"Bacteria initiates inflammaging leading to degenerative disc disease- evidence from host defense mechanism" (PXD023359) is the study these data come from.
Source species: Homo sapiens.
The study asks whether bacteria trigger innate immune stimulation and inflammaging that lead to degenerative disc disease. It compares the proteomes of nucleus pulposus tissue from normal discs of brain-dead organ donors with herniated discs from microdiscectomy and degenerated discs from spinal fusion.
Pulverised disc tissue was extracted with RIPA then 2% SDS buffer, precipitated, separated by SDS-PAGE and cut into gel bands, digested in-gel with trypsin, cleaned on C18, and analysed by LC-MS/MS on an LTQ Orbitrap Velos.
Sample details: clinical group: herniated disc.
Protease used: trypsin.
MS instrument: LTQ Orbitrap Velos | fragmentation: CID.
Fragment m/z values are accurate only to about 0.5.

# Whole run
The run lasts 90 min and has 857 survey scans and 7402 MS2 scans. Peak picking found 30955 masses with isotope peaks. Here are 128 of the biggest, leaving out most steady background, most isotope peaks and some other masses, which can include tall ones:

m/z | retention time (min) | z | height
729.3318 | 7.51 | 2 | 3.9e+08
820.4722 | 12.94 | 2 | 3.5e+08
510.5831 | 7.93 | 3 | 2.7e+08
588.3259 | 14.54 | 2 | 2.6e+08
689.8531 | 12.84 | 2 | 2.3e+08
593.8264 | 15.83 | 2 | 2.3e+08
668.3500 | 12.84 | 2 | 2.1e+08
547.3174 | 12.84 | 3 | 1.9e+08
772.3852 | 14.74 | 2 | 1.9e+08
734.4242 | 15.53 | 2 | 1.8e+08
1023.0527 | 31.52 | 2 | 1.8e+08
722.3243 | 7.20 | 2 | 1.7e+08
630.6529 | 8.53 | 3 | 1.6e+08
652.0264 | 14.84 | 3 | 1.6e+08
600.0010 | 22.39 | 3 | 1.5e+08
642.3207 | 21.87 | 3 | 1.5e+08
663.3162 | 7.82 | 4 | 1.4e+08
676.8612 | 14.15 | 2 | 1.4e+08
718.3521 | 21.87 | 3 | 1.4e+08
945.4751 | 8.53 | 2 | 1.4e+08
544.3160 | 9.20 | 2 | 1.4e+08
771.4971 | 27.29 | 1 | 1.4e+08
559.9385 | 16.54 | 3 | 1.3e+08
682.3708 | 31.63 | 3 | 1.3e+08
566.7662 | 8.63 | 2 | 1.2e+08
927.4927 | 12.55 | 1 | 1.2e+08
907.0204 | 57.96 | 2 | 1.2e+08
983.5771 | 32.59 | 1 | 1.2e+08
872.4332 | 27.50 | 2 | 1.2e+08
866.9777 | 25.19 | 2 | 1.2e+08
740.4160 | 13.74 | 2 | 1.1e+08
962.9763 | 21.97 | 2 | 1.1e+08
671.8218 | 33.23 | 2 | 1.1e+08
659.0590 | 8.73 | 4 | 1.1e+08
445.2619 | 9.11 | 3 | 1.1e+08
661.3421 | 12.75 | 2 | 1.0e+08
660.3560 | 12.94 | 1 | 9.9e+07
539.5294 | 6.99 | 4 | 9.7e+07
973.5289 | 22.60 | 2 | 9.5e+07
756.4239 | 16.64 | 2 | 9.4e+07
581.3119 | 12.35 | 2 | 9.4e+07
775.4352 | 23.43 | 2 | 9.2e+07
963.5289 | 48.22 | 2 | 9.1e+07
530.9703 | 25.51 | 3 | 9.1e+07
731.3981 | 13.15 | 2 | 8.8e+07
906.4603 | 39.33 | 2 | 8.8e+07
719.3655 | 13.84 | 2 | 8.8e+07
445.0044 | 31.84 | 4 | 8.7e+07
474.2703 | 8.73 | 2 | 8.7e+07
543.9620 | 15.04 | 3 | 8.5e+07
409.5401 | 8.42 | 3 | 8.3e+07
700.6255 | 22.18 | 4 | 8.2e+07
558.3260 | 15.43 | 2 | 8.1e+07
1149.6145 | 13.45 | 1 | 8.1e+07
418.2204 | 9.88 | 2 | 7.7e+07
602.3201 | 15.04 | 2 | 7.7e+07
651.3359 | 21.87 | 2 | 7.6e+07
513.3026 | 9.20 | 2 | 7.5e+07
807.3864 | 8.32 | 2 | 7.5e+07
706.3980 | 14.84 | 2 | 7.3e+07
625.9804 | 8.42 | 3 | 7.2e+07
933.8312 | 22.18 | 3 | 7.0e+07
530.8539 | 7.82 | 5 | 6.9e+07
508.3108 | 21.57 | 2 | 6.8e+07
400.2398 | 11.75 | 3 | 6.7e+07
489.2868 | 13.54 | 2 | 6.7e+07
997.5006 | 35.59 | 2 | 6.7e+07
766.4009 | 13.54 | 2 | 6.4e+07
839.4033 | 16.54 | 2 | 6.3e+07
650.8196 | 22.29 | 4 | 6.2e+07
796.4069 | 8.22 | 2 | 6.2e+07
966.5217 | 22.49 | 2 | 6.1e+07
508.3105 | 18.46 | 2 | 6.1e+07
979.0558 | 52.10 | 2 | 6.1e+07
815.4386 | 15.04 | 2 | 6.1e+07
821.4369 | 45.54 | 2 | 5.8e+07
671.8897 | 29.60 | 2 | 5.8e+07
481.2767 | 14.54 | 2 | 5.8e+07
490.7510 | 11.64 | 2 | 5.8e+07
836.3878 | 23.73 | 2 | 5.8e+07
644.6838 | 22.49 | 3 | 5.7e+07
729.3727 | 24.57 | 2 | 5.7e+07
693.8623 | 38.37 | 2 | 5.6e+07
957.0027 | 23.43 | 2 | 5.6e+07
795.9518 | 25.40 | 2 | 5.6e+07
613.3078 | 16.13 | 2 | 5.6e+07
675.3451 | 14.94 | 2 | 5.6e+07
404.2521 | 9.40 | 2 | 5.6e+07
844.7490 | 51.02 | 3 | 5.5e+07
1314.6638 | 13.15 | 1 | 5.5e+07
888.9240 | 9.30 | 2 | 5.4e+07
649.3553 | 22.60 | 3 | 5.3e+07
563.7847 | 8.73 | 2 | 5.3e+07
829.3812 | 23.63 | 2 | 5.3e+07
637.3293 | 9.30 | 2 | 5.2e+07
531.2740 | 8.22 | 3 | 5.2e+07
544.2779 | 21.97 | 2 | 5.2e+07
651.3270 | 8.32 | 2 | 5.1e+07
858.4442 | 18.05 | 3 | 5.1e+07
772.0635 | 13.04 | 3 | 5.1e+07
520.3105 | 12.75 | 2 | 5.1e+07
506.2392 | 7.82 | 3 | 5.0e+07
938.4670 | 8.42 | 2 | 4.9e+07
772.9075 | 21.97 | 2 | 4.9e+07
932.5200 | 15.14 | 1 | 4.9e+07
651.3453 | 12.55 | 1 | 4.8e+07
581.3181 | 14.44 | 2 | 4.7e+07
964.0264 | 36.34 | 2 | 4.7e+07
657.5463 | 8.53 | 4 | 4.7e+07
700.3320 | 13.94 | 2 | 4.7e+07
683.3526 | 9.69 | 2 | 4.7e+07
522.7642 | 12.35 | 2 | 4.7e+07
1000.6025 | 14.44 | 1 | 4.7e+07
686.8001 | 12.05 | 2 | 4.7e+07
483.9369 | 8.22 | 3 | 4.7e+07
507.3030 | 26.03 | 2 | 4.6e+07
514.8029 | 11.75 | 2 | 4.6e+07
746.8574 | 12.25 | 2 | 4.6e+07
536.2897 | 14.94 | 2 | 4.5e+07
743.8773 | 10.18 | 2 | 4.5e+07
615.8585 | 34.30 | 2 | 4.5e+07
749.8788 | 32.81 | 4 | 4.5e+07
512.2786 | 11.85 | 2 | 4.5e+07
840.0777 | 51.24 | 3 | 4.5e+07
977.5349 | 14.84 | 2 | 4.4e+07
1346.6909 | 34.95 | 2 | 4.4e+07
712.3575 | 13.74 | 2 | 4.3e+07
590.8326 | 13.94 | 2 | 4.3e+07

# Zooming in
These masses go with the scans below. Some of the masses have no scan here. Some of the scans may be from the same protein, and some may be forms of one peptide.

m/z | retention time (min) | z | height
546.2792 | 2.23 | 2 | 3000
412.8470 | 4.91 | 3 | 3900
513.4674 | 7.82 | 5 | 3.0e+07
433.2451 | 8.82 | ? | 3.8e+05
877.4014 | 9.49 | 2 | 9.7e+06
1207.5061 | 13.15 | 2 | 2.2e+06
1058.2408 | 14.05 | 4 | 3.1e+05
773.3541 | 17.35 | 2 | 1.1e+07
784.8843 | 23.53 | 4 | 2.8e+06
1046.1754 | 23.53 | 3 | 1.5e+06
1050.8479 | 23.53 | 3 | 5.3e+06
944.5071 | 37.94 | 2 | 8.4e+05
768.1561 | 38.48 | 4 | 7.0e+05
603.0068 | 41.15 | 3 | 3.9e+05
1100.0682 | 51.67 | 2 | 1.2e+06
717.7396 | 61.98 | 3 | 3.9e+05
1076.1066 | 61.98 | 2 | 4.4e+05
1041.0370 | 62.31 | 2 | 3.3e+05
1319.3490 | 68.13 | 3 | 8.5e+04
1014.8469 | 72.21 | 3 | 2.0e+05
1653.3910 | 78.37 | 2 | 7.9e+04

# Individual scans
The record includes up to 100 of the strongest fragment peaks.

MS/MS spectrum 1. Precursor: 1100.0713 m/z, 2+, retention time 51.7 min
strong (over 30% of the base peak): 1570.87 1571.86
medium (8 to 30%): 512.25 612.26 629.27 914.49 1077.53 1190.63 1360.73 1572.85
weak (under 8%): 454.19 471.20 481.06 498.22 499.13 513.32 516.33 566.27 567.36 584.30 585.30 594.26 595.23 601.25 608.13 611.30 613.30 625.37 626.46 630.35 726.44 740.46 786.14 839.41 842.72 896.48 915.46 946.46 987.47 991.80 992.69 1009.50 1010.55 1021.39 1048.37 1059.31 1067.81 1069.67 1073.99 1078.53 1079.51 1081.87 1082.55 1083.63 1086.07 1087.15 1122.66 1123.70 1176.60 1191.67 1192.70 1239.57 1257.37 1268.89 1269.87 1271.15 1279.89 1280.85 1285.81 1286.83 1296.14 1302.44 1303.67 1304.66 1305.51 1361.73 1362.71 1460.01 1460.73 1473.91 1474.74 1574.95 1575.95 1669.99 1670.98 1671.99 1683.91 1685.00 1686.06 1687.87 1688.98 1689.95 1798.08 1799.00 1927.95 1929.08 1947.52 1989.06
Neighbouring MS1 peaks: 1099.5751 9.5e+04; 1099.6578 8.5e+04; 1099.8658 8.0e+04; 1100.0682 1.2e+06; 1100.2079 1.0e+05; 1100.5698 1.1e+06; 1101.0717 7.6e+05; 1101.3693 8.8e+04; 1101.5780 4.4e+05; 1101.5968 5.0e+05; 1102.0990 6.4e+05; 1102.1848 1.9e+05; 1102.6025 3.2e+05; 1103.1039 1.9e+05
Ion assignments: none
Putative peptide: unassigned

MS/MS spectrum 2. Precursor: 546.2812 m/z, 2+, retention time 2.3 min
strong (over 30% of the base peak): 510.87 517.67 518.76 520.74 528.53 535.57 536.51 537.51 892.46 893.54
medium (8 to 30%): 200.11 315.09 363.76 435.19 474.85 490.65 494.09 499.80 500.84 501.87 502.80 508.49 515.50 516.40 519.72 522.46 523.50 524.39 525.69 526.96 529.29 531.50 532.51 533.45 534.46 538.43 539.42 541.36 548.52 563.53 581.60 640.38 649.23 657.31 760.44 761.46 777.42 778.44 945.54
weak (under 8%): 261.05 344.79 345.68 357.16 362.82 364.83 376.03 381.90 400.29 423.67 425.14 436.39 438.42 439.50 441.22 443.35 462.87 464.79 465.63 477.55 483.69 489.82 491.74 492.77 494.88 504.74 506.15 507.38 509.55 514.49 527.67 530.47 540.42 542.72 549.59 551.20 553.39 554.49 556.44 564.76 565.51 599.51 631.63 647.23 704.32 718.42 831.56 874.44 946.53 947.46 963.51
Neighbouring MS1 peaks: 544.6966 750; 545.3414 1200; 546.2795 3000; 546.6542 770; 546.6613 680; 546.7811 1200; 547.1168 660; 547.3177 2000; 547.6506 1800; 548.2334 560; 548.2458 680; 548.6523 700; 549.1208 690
Ion assignments: 200.11 -> b2; 315.09 -> b3; 435.19 -> y3; 443.35 -> b4; 510.87 -> y8^2; 537.51 -> parent-H2O^2; 556.44 -> b5; 640.38 -> b6-NH3; 649.23 -> y5; 657.31 -> b6; 777.42 -> y6; 778.44 -> y6 isotope; 831.56 -> b7; 874.44 -> y7-H2O; 892.46 -> y7; 893.54 -> y7 isotope; 945.54 -> b8; 946.53 -> b8 isotope
Putative peptide: AKDQLTC(+71.04)NK
Reliability: moderate, 75%
Source protein: Complement C3 (C3, P01024), if the peptide is right

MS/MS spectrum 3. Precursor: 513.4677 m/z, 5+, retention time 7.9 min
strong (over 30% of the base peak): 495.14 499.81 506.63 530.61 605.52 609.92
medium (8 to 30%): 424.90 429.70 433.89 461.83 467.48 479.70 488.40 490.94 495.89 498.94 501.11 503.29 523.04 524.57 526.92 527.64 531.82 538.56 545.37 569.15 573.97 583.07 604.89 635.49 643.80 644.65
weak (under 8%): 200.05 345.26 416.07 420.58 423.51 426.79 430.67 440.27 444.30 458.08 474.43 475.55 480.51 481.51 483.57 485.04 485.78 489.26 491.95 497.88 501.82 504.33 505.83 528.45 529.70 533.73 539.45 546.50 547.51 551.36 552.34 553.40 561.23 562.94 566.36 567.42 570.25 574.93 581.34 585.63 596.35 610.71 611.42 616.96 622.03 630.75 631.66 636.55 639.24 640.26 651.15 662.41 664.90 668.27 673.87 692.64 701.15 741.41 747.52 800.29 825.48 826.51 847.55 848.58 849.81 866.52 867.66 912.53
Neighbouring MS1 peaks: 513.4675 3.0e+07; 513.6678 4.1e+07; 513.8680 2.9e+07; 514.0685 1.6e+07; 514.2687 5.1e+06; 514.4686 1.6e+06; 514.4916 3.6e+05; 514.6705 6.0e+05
Ion assignments: none
Putative peptide: none found

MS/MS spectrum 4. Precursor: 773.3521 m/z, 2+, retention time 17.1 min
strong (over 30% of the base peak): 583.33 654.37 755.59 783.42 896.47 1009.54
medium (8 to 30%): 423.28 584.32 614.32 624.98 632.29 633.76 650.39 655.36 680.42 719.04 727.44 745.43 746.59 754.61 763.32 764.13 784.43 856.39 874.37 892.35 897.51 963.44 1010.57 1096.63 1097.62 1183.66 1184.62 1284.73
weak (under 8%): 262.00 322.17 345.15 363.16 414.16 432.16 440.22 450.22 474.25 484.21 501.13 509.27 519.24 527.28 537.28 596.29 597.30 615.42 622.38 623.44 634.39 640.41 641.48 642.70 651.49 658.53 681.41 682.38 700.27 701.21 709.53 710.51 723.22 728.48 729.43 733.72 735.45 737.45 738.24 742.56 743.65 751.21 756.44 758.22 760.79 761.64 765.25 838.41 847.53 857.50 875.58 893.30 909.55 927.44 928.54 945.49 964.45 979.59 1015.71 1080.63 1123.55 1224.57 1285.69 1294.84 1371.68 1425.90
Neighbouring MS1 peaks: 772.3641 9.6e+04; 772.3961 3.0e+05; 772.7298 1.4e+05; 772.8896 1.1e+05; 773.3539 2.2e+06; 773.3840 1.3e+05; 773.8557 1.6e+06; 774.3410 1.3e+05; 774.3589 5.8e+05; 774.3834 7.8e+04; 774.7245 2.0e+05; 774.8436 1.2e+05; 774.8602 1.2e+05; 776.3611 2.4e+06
Ion assignments: 322.17 -> y2; 345.15 -> b3-H2O; 363.16 -> b3; 423.28 -> y3; 432.16 -> b4-H2O; 450.22 -> b4; 509.27 -> a5; 519.24 -> b5-H2O; 537.28 -> b5; 583.33 -> y4; 584.32 -> y4 isotope; 622.38 -> a6; 632.29 -> b6-H2O; 650.39 -> b6; 654.37 -> y5; 655.36 -> y5 isotope; 735.45 -> a7; 745.43 -> b7-H2O; 763.32 -> b7; 783.42 -> y6; 784.43 -> y6 isotope; 874.37 -> b8-H2O; 892.35 -> b8; 893.30 -> b8 isotope; 896.47 -> y7; 897.51 -> y7 isotope; 945.49 -> b9-H2O; 963.44 -> b9; 964.45 -> b9 isotope; 1009.54 -> y8; 1010.57 -> y8 isotope; 1096.63 -> y9; 1097.62 -> y9 isotope; 1123.55 -> b10; 1183.66 -> y10; 1184.62 -> y10 isotope; 1224.57 -> b11; 1284.73 -> y11; 1285.69 -> y11 isotope
Putative peptide: C(+71.04)STSSLLEAC(+57.02)TFR
Reliability: moderate, 75%
Source protein: Serotransferrin (TF, P02787), if the peptide is right

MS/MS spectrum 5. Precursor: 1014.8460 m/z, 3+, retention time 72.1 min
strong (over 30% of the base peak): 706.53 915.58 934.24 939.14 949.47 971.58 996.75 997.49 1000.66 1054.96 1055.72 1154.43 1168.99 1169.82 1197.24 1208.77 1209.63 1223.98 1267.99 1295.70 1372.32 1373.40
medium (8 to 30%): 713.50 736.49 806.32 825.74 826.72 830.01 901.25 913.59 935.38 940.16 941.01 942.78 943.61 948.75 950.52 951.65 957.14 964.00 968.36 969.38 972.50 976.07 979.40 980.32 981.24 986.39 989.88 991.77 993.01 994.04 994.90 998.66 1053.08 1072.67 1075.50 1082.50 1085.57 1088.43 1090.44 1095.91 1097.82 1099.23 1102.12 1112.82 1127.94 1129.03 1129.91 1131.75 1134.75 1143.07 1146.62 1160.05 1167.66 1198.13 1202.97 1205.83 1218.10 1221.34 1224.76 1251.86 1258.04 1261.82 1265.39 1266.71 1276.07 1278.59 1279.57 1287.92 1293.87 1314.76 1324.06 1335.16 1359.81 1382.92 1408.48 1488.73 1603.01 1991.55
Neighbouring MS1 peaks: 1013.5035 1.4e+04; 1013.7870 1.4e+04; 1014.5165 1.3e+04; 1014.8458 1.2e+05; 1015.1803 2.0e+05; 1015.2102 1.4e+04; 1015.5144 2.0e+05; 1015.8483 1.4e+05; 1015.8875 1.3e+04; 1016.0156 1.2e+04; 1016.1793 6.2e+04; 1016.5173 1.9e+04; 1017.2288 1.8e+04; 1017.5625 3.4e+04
Ion assignments: 706.53 -> y6; 736.49 -> b7; 830.01 -> b16-H2O^2; 934.24 -> y8; 935.38 -> y8 isotope; 980.32 -> b9; 996.75 -> b19-H2O^2; 1054.96 -> b20^2; 1090.44 -> y10; 1112.82 -> b21^2; 1168.99 -> b22^2; 1208.77 -> b11; 1209.63 -> b11 isotope; 1295.70 -> b25^2; 1382.92 -> b26^2
Putative peptide: LPIIDIAPM(+15.99)DIGGPEQEFGVDIGPVC(+71.04)FL
Reliability: very weak, 35%
Source protein: Collagen alpha-1(II) chain (COL2A1, P02458), if the peptide is right

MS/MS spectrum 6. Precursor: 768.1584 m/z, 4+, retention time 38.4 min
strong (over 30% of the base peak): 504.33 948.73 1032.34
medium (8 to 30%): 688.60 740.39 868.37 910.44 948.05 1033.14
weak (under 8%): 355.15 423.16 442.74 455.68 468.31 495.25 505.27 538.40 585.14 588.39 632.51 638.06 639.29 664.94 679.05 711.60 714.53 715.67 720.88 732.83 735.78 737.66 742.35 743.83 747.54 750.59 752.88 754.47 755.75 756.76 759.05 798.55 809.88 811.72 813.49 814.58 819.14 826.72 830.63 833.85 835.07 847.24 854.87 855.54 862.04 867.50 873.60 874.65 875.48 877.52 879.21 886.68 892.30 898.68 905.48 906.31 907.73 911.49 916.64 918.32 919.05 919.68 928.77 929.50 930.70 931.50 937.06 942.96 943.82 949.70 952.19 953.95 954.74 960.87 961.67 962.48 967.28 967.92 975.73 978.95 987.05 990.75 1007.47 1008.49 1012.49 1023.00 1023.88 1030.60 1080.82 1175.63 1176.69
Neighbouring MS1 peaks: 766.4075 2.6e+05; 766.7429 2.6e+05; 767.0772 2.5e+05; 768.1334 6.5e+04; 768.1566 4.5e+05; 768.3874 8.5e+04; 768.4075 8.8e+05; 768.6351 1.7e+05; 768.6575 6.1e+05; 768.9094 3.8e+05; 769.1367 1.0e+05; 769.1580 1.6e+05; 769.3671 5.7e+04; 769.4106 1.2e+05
Ion assignments: 423.16 -> y3; 455.68 -> y7^2; 504.33 -> y8^2; 588.39 -> y10^2; 639.29 -> y5; 688.60 -> b18^3; 813.49 -> y6; 814.58 -> y6 isotope; 868.37 -> y22^3; 910.44 -> y7; 911.49 -> y7 isotope; 948.05 -> b16^2; 1007.47 -> y8; 1008.49 -> y8 isotope; 1032.34 -> b18^2; 1175.63 -> y10; 1176.69 -> y10 isotope
Putative peptide: LLQLPLGFLYVHHTYVPAPPC(+71.04)TDFTR
Reliability: strong, 85%
Source protein: N-acetylmuramoyl-L-alanine amidase (PGLYRP2, Q96PD5)

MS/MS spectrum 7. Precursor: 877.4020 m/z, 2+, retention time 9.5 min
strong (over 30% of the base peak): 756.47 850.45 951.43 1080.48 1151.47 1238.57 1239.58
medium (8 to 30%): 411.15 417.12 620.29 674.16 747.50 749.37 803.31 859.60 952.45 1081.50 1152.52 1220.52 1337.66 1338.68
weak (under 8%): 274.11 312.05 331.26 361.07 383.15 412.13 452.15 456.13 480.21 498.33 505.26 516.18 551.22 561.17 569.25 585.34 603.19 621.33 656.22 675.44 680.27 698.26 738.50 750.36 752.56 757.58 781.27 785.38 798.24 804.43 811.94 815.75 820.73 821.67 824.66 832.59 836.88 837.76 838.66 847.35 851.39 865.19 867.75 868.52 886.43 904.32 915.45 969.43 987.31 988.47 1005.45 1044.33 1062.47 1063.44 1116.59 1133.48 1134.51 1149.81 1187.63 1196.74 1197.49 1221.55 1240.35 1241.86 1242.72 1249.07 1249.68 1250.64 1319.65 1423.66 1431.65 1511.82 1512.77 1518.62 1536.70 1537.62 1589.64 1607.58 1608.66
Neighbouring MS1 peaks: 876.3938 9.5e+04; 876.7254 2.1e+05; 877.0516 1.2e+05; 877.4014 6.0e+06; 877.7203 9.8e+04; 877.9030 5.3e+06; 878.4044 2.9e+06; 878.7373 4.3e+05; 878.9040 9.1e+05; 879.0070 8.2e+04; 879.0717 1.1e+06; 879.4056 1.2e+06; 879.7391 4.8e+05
Ion assignments: none
Putative peptide: unidentified

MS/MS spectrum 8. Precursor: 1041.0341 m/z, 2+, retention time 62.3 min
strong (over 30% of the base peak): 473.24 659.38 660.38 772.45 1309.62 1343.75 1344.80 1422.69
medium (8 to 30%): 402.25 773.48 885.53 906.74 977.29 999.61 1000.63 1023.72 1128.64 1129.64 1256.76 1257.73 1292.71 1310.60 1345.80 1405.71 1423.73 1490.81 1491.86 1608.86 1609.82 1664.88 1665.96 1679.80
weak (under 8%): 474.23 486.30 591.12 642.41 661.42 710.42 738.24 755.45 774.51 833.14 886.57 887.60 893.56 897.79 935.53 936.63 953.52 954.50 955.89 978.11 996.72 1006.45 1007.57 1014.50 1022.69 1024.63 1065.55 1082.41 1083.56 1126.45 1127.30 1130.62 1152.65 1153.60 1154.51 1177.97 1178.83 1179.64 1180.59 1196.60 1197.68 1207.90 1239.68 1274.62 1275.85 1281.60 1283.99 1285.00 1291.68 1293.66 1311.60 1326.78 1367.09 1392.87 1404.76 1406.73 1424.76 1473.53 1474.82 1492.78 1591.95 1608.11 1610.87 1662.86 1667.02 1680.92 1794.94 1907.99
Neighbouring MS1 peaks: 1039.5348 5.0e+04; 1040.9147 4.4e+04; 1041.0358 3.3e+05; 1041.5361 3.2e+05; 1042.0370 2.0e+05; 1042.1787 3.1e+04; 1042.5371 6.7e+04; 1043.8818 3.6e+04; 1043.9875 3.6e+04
Ion assignments: 402.25 -> y3; 473.24 -> y4; 474.23 -> y4 isotope; 642.41 -> y5-NH3; 659.38 -> y5; 660.38 -> y5 isotope; 710.42 -> a6; 755.45 -> y6-NH3; 772.45 -> y6; 773.48 -> y6 isotope; 833.14 -> y13^2; 885.53 -> y7; 886.57 -> y7 isotope; 906.74 -> y14^2; 935.53 -> b8-H2O; 953.52 -> b8; 954.50 -> b8 isotope; 999.61 -> y8; 1000.63 -> y8 isotope; 1065.55 -> b9-NH3; 1082.41 -> b9; 1083.56 -> b9 isotope; 1128.64 -> y9; 1129.64 -> y9 isotope; 1196.60 -> b10; 1239.68 -> y10-NH3; 1256.76 -> y10; 1257.73 -> y10 isotope; 1291.68 -> b11-H2O; 1292.71 -> b11-NH3; 1293.66 -> b11-NH3 isotope; 1309.62 -> b11; 1310.60 -> b11 isotope; 1326.78 -> y11-NH3; 1343.75 -> y11; 1344.80 -> y11 isotope; 1404.76 -> b12-H2O; 1405.71 -> b12-NH3; 1406.73 -> b12-NH3 isotope; 1422.69 -> b12; 1423.73 -> b12 isotope; 1490.81 -> y12; 1491.86 -> y12 isotope; 1608.86 -> b13; 1609.82 -> b13 isotope; 1662.86 -> b14-NH3; 1664.88 -> y13; 1665.96 -> y13 isotope; 1679.80 -> b14; 1680.92 -> b14 isotope; 1794.94 -> y14-NH3
Putative peptide: LGVFC(+71.04)FSQENIIWANLR
Reliability: strong, 90%
Source protein: Cartilage oligomeric matrix protein (COMP, P49747)

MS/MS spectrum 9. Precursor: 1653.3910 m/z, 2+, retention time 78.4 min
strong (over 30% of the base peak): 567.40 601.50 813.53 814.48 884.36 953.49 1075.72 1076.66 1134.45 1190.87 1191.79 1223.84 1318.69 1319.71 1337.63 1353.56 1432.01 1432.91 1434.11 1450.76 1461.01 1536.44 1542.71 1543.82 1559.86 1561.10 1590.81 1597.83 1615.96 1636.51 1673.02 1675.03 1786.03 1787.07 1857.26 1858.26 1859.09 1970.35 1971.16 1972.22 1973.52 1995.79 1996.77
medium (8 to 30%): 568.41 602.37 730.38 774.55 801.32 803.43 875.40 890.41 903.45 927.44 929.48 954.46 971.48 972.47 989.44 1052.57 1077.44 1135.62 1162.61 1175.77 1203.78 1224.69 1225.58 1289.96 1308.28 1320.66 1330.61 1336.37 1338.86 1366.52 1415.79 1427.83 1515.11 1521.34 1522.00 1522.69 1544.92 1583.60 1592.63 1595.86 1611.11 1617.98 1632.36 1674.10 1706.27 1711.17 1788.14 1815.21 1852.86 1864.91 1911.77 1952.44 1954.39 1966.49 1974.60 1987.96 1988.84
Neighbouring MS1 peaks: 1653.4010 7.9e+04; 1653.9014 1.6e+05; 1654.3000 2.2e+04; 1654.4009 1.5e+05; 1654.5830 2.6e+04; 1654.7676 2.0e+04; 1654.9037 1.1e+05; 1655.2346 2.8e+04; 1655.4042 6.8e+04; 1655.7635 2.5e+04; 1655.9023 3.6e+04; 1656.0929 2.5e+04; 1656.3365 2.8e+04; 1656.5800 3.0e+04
Ion assignments: 567.40 -> y5; 568.41 -> y5 isotope; 601.50 -> b5; 602.37 -> b5 isotope; 730.38 -> b6; 801.32 -> b7; 813.53 -> y7; 814.48 -> y7 isotope; 929.48 -> y16^2; 971.48 -> b9-H2O; 989.44 -> b9; 1075.72 -> y9; 1076.66 -> y9 isotope; 1190.87 -> y10; 1191.79 -> y10 isotope; 1223.84 -> b11; 1224.69 -> b11 isotope; 1318.69 -> y11 or b12-H2O; 1319.71 -> b12-NH3; 1320.66 -> b12-NH3 isotope; 1353.56 -> y24^2; 1432.01 -> y12; 1432.91 -> b13-NH3; 1434.11 -> b13-NH3 isotope; 1559.86 -> y13; 1673.02 -> y14; 1674.10 -> y14 isotope; 1786.03 -> y15; 1787.07 -> y15 isotope; 1857.26 -> y16; 1858.26 -> y16 isotope; 1970.35 -> y17; 1971.16 -> y17 isotope
Putative peptide: (-17.03)-QLYNVEATSYALLALLQLKDFDFVPPVVR
Reliability: very strong, 99%
Source protein: Complement C3 (C3, P01024)

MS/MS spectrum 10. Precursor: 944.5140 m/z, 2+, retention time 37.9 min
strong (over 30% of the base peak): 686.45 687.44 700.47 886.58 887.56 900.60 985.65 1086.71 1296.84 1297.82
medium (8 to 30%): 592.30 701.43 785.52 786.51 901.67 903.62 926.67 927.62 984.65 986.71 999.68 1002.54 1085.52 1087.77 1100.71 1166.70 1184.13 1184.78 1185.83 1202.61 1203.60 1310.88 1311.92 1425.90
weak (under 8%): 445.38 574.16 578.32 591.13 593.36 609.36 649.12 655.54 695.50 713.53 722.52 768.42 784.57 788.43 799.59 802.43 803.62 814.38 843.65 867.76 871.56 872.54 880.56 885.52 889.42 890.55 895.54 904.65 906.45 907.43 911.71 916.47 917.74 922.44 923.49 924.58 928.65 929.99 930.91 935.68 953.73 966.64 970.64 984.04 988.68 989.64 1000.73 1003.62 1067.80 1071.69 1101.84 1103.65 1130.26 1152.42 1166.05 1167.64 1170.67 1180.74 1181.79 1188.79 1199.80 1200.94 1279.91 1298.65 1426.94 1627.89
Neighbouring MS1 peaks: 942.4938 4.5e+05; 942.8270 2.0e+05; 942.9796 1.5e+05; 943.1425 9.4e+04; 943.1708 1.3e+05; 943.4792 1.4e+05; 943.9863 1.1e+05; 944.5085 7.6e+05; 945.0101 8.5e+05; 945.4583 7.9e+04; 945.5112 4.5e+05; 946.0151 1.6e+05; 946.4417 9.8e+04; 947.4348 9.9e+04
Ion assignments: none
Putative peptide: unidentified

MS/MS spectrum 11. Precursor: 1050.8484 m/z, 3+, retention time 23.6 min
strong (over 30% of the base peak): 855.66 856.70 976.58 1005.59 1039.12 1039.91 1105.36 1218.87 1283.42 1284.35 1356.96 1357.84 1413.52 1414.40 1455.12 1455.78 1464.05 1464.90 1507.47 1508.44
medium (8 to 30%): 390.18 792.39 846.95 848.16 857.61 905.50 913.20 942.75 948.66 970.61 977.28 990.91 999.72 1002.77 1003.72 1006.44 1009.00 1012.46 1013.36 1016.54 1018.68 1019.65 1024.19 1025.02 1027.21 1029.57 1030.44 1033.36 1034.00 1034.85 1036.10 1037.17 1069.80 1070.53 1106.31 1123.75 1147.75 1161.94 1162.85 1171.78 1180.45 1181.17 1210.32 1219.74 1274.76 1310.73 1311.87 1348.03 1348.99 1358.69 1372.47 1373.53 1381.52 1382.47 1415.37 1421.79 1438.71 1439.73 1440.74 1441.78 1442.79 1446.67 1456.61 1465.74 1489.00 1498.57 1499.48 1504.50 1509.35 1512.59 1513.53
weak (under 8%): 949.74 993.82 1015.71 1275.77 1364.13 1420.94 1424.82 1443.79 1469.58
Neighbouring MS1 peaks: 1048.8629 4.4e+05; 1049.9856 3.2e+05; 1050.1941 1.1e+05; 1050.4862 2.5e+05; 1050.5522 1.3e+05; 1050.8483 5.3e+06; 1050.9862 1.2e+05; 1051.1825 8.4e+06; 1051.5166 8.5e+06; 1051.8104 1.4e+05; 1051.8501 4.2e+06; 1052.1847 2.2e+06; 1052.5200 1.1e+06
Ion assignments: 390.18 -> y3; 792.39 -> y6; 855.66 -> y13^2; 905.50 -> y7; 913.20 -> y14^2; 948.66 -> y15^2; 976.58 -> y24^3; 1002.77 -> b17^2; 1005.59 -> y25^3; 1012.46 -> y16^2; 1013.36 -> b9; 1018.68 -> y8; 1019.65 -> y8 isotope; 1069.80 -> y17^2; 1105.36 -> y18^2; 1123.75 -> b19^2; 1147.75 -> y9; 1161.94 -> y19^2; 1180.45 -> b20^2; 1218.87 -> y20^2; 1283.42 -> y21^2; 1310.73 -> y10; 1311.87 -> y10 isotope; 1356.96 -> y22^2; 1381.52 -> b23^2; 1413.52 -> y23^2; 1424.82 -> b13-NH3; 1438.71 -> y11; 1439.73 -> y11 isotope; 1441.78 -> b13; 1442.79 -> b13 isotope; 1464.05 -> y24^2; 1489.00 -> b25^2; 1507.47 -> y25^2
Putative peptide: HSTIFENLANKADRDQYELLC(+71.04)LDNTR
Reliability: moderate, 70%
Source protein: Serotransferrin (TF, P02787), if the peptide is right

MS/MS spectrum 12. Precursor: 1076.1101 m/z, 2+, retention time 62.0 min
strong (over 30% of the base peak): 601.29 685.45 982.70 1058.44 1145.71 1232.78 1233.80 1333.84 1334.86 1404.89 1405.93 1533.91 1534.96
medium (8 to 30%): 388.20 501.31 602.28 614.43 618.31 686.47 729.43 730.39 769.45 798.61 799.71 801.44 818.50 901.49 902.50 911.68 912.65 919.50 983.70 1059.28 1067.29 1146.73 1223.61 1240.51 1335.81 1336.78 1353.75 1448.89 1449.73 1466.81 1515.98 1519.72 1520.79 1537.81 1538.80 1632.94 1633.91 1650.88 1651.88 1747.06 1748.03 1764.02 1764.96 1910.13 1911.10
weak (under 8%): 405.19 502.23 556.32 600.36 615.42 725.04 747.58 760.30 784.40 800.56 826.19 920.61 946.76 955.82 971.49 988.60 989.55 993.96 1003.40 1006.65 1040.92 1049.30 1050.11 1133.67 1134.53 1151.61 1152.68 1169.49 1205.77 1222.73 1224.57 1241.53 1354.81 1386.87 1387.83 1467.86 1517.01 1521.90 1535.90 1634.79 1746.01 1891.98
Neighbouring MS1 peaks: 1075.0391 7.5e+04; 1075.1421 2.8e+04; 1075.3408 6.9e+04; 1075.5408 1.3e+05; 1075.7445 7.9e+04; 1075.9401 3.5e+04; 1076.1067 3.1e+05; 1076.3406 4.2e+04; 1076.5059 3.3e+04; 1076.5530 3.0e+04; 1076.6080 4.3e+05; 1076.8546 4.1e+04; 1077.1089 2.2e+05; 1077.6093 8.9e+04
Ion assignments: 388.20 -> b3-NH3 or y3; 405.19 -> b3; 501.31 -> b4-H2O or y4; 600.36 -> b5-H2O; 601.29 -> b5-NH3; 602.28 -> b5-NH3 isotope; 614.43 -> y5; 615.42 -> y5 isotope; 618.31 -> b5; 685.45 -> y6; 686.47 -> y6 isotope; 729.43 -> b6-H2O; 730.39 -> b6-NH3; 798.61 -> y7; 799.71 -> y7 isotope; 801.44 -> b7-NH3; 818.50 -> b7; 901.49 -> b8-H2O; 902.50 -> b8-NH3; 911.68 -> y8; 912.65 -> y8 isotope; 919.50 -> b8; 920.61 -> b8 isotope; 982.70 -> y9; 983.70 -> y9 isotope; 988.60 -> b9-H2O; 1006.65 -> b9; 1067.29 -> parent-H2O^2; 1145.71 -> y10; 1146.73 -> y10 isotope; 1151.61 -> b10-H2O; 1169.49 -> b10; 1222.73 -> b11-H2O; 1223.61 -> b11-NH3; 1224.57 -> b11-NH3 isotope; 1232.78 -> y11; 1233.80 -> y11 isotope; 1240.51 -> b11; 1241.53 -> b11 isotope; 1333.84 -> y12; 1334.86 -> y12 isotope; 1353.75 -> b12; 1354.81 -> b12 isotope; 1386.87 -> y13-H2O; 1387.83 -> y13-NH3; 1404.89 -> y13; 1405.93 -> y13 isotope; 1449.73 -> b13-NH3; 1466.81 -> b13; 1467.86 -> b13 isotope; 1515.98 -> y14-H2O; 1517.01 -> y14-H2O isotope; 1519.72 -> b14-H2O; 1520.79 -> b14-NH3; 1521.90 -> b14-NH3 isotope; 1533.91 -> y14; 1534.96 -> y14 isotope; 1537.81 -> b14; 1538.80 -> b14 isotope; 1632.94 -> y15; 1650.88 -> b15; 1651.88 -> b15 isotope; 1746.01 -> b16-H2O; 1747.06 -> y16; 1748.03 -> y16 isotope; 1764.02 -> b16; 1764.96 -> b16 isotope; 1891.98 -> b17; 1910.13 -> y17; 1911.10 -> y17 isotope
Putative peptide: QLYNVEATSYALLALLQLK
Reliability: very strong, 99%
Source protein: Complement C3 (C3, P01024)

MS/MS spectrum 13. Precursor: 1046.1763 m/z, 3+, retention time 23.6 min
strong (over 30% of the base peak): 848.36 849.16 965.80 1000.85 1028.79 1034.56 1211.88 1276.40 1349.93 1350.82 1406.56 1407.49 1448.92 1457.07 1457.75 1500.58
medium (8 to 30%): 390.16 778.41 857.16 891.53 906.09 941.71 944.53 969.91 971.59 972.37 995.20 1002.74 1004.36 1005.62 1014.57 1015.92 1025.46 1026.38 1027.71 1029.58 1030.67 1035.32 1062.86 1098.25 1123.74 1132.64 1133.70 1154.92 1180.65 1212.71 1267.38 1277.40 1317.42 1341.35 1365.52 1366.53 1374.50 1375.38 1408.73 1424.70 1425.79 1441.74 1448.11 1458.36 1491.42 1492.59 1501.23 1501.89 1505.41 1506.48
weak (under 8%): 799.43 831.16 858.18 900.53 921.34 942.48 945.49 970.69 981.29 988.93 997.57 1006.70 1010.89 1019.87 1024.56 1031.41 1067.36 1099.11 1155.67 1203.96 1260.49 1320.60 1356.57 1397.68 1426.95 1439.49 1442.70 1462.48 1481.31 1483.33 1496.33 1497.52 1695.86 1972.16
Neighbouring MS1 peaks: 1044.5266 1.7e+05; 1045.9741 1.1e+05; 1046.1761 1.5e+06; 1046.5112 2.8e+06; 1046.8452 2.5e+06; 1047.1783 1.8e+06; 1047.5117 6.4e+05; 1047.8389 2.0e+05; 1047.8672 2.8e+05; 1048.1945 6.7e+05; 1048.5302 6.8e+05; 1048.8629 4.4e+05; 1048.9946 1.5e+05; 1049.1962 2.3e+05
Ion assignments: 390.16 -> y3; 778.41 -> y6; 799.43 -> b14^2; 848.36 -> y13^2; 857.16 -> b15^2; 891.53 -> y7; 906.09 -> y14^2; 921.34 -> b16^2; 941.71 -> y15^2; 971.59 -> y24^3; 1000.85 -> y25^3; 1002.74 -> b17^2; 1004.36 -> y8; 1005.62 -> y16^2; 1062.86 -> y17^2; 1067.36 -> b18^2; 1098.25 -> y18^2; 1123.74 -> b19^2; 1133.70 -> y9; 1154.92 -> y19^2; 1211.88 -> y20^2; 1260.49 -> b21^2; 1276.40 -> y21^2; 1349.93 -> y22^2; 1374.50 -> b23^2; 1406.56 -> y23^2; 1424.70 -> y11; 1425.79 -> y11 isotope; 1441.74 -> b13; 1442.70 -> b13 isotope; 1457.07 -> y24^2; 1491.42 -> y25-H2O^2; 1500.58 -> y25^2; 1695.86 -> y13
Putative peptide: HSTIFENLANKADRDQYELLC(+57.02)LDNTR
Reliability: very strong, 99%
Source protein: Serotransferrin (TF, P02787)

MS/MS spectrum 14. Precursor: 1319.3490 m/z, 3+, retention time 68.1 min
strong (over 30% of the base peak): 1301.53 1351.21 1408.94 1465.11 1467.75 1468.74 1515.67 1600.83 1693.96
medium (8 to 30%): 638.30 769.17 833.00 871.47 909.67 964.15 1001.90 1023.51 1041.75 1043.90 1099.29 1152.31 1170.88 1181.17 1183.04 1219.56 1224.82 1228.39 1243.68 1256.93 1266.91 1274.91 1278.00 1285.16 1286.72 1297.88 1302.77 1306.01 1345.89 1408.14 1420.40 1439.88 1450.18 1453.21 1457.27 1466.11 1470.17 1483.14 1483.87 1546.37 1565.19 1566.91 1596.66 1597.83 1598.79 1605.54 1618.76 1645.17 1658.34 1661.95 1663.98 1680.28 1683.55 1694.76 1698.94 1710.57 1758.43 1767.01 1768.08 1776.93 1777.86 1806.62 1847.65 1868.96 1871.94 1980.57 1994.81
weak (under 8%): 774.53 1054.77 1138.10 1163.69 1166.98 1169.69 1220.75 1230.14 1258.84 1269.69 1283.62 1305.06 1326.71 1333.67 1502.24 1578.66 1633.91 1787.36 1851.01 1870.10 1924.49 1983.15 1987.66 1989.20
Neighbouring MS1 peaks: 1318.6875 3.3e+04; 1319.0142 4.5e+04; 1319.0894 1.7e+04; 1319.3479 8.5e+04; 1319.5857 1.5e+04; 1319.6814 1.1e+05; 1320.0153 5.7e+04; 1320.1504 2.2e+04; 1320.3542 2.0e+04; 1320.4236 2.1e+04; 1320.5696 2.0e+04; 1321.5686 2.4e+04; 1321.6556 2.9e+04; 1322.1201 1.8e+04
Ion assignments: 833.00 -> y15^2; 964.15 -> b20-H2O^2; 1054.77 -> b21^2; 1181.17 -> y21^2; 1224.82 -> y11; 1243.68 -> b25-H2O^2; 1301.53 -> b26-H2O^2; 1326.71 -> b14; 1351.21 -> y25^2; 1408.94 -> y26^2; 1465.11 -> y27^2; 1468.74 -> a16; 1515.67 -> y28^2; 1565.19 -> y29^2; 1600.83 -> y30^2; 1658.34 -> y31^2; 1693.96 -> y32^2; 1758.43 -> y33^2; 1851.01 -> y35^2
Putative peptide: AIAANEADAVTLDAGLVYDAYLAPN(+0.98)N(+0.98)LKPVVAEFYGSK
Reliability: weak, 40%
Source protein: Serotransferrin (TF, P02787), if the peptide is right

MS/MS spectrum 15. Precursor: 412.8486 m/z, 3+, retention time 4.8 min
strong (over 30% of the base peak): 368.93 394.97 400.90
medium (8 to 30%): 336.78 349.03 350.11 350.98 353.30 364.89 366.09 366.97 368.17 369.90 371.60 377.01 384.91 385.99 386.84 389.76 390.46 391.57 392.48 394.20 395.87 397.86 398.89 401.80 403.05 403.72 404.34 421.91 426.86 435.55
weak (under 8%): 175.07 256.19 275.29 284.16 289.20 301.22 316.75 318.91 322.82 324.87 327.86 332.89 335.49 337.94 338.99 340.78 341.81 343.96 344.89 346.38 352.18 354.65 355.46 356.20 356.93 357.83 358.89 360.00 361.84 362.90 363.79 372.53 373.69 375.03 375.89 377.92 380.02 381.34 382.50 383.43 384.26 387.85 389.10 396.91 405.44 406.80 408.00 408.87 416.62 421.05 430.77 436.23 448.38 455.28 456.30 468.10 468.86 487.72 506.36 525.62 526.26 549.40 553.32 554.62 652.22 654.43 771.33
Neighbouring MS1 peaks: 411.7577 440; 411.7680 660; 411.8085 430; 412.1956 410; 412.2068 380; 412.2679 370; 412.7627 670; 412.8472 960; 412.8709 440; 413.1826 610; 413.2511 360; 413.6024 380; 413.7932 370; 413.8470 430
Ion assignments: 349.03 -> y2; 350.98 -> y8^3; 353.30 -> y5^2; 394.97 -> b7^2
Putative peptide: EGDDDRTVC(+71.04)R
Reliability: moderate, 75%
Source protein: Clusterin (CLU, P10909), if the peptide is right

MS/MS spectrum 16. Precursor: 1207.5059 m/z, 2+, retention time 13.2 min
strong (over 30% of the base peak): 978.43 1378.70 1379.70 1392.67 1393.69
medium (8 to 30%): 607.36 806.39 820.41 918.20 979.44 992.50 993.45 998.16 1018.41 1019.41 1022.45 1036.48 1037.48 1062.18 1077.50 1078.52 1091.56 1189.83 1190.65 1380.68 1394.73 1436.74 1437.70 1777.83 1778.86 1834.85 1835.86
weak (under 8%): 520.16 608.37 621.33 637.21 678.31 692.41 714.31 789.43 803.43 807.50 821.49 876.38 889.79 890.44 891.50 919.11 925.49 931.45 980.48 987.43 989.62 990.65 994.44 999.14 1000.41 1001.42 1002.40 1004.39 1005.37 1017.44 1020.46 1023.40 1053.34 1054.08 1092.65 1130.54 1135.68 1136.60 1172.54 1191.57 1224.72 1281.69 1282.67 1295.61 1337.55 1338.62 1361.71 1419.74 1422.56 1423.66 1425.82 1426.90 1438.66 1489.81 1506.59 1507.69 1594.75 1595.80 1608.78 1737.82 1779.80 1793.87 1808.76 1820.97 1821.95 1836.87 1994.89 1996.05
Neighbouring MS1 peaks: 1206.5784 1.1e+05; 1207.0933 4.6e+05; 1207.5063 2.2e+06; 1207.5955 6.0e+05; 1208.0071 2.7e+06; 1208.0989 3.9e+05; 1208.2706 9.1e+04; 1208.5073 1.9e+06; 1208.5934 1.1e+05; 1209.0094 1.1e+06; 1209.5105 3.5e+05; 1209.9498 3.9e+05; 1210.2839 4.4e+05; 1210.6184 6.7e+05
Ion assignments: 520.16 -> y4; 607.36 -> y5; 608.37 -> y5 isotope; 637.21 -> b6; 678.31 -> y6; 789.43 -> y7-NH3; 806.39 -> y7; 807.50 -> y7 isotope; 890.44 -> b8-H2O; 918.20 -> y17^2; 978.43 -> y9; 979.44 -> y9 isotope; 998.16 -> y18^2; 1018.41 -> b9-H2O; 1036.48 -> b9; 1037.48 -> b9 isotope; 1062.18 -> y19^2; 1077.50 -> y10; 1078.52 -> y10 isotope; 1135.68 -> y20^2; 1172.54 -> b11-H2O; 1224.72 -> y11; 1281.69 -> y12; 1282.67 -> y12 isotope; 1337.55 -> b12; 1338.62 -> b12 isotope; 1361.71 -> y13-NH3; 1378.70 -> y13; 1379.70 -> y13 isotope; 1419.74 -> b13-NH3; 1436.74 -> b13; 1437.70 -> b13 isotope; 1489.81 -> y14-NH3; 1608.78 -> b15; 1777.83 -> y16; 1778.86 -> y16 isotope; 1834.85 -> y17; 1835.86 -> y17 isotope; 1994.89 -> y18; 1996.05 -> y18 isotope
Putative peptide: GSFQC(+57.02)GPC(+71.04)QPGFVGDQASGC(+57.02)QR
Reliability: moderate, 75%
Source protein: Cartilage oligomeric matrix protein (COMP, P49747), if the peptide is right

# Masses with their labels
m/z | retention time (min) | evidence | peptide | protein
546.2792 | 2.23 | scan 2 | AKDQLTC(+71.04)NK (uncertain) | C3, if the peptide is right
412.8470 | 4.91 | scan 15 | EGDDDRTVC(+71.04)R (uncertain) | CLU, if the peptide is right
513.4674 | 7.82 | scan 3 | unknown | -
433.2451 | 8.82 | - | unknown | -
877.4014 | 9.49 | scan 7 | unknown | -
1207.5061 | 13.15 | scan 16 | GSFQC(+57.02)GPC(+71.04)QPGFVGDQASGC(+57.02)QR (uncertain) | COMP, if the peptide is right
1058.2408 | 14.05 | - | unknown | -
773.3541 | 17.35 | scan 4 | C(+71.04)STSSLLEAC(+57.02)TFR (uncertain) | TF, if the peptide is right
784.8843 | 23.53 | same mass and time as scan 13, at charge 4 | HSTIFENLANKADRDQYELLC(+57.02)LDNTR | TF
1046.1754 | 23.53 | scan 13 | HSTIFENLANKADRDQYELLC(+57.02)LDNTR | TF
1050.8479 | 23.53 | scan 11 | HSTIFENLANKADRDQYELLC(+71.04)LDNTR (uncertain) | TF, if the peptide is right
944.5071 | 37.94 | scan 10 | unknown | -
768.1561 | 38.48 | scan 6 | LLQLPLGFLYVHHTYVPAPPC(+71.04)TDFTR | PGLYRP2
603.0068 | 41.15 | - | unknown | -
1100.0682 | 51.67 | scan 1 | unknown | -
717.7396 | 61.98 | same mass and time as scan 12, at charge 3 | QLYNVEATSYALLALLQLK | C3
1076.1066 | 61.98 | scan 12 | QLYNVEATSYALLALLQLK | C3
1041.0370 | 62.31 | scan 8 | LGVFC(+71.04)FSQENIIWANLR | COMP
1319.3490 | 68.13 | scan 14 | AIAANEADAVTLDAGLVYDAYLAPN(+0.98)N(+0.98)LKPVVAEFYGSK (only a guess) | TF, if the peptide is right
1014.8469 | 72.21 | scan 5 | LPIIDIAPM(+15.99)DIGGPEQEFGVDIGPVC(+71.04)FL (only a guess) | COL2A1, if the peptide is right
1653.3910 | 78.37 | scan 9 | (-17.03)-QLYNVEATSYALLALLQLKDFDFVPPVVR | C3

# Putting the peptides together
- Scans 9 and 12: 2 peptides of Complement C3 (C3, P01024). These scans cover residues 1226-1254 of its 1663 residues. Scan 2 may belong here too.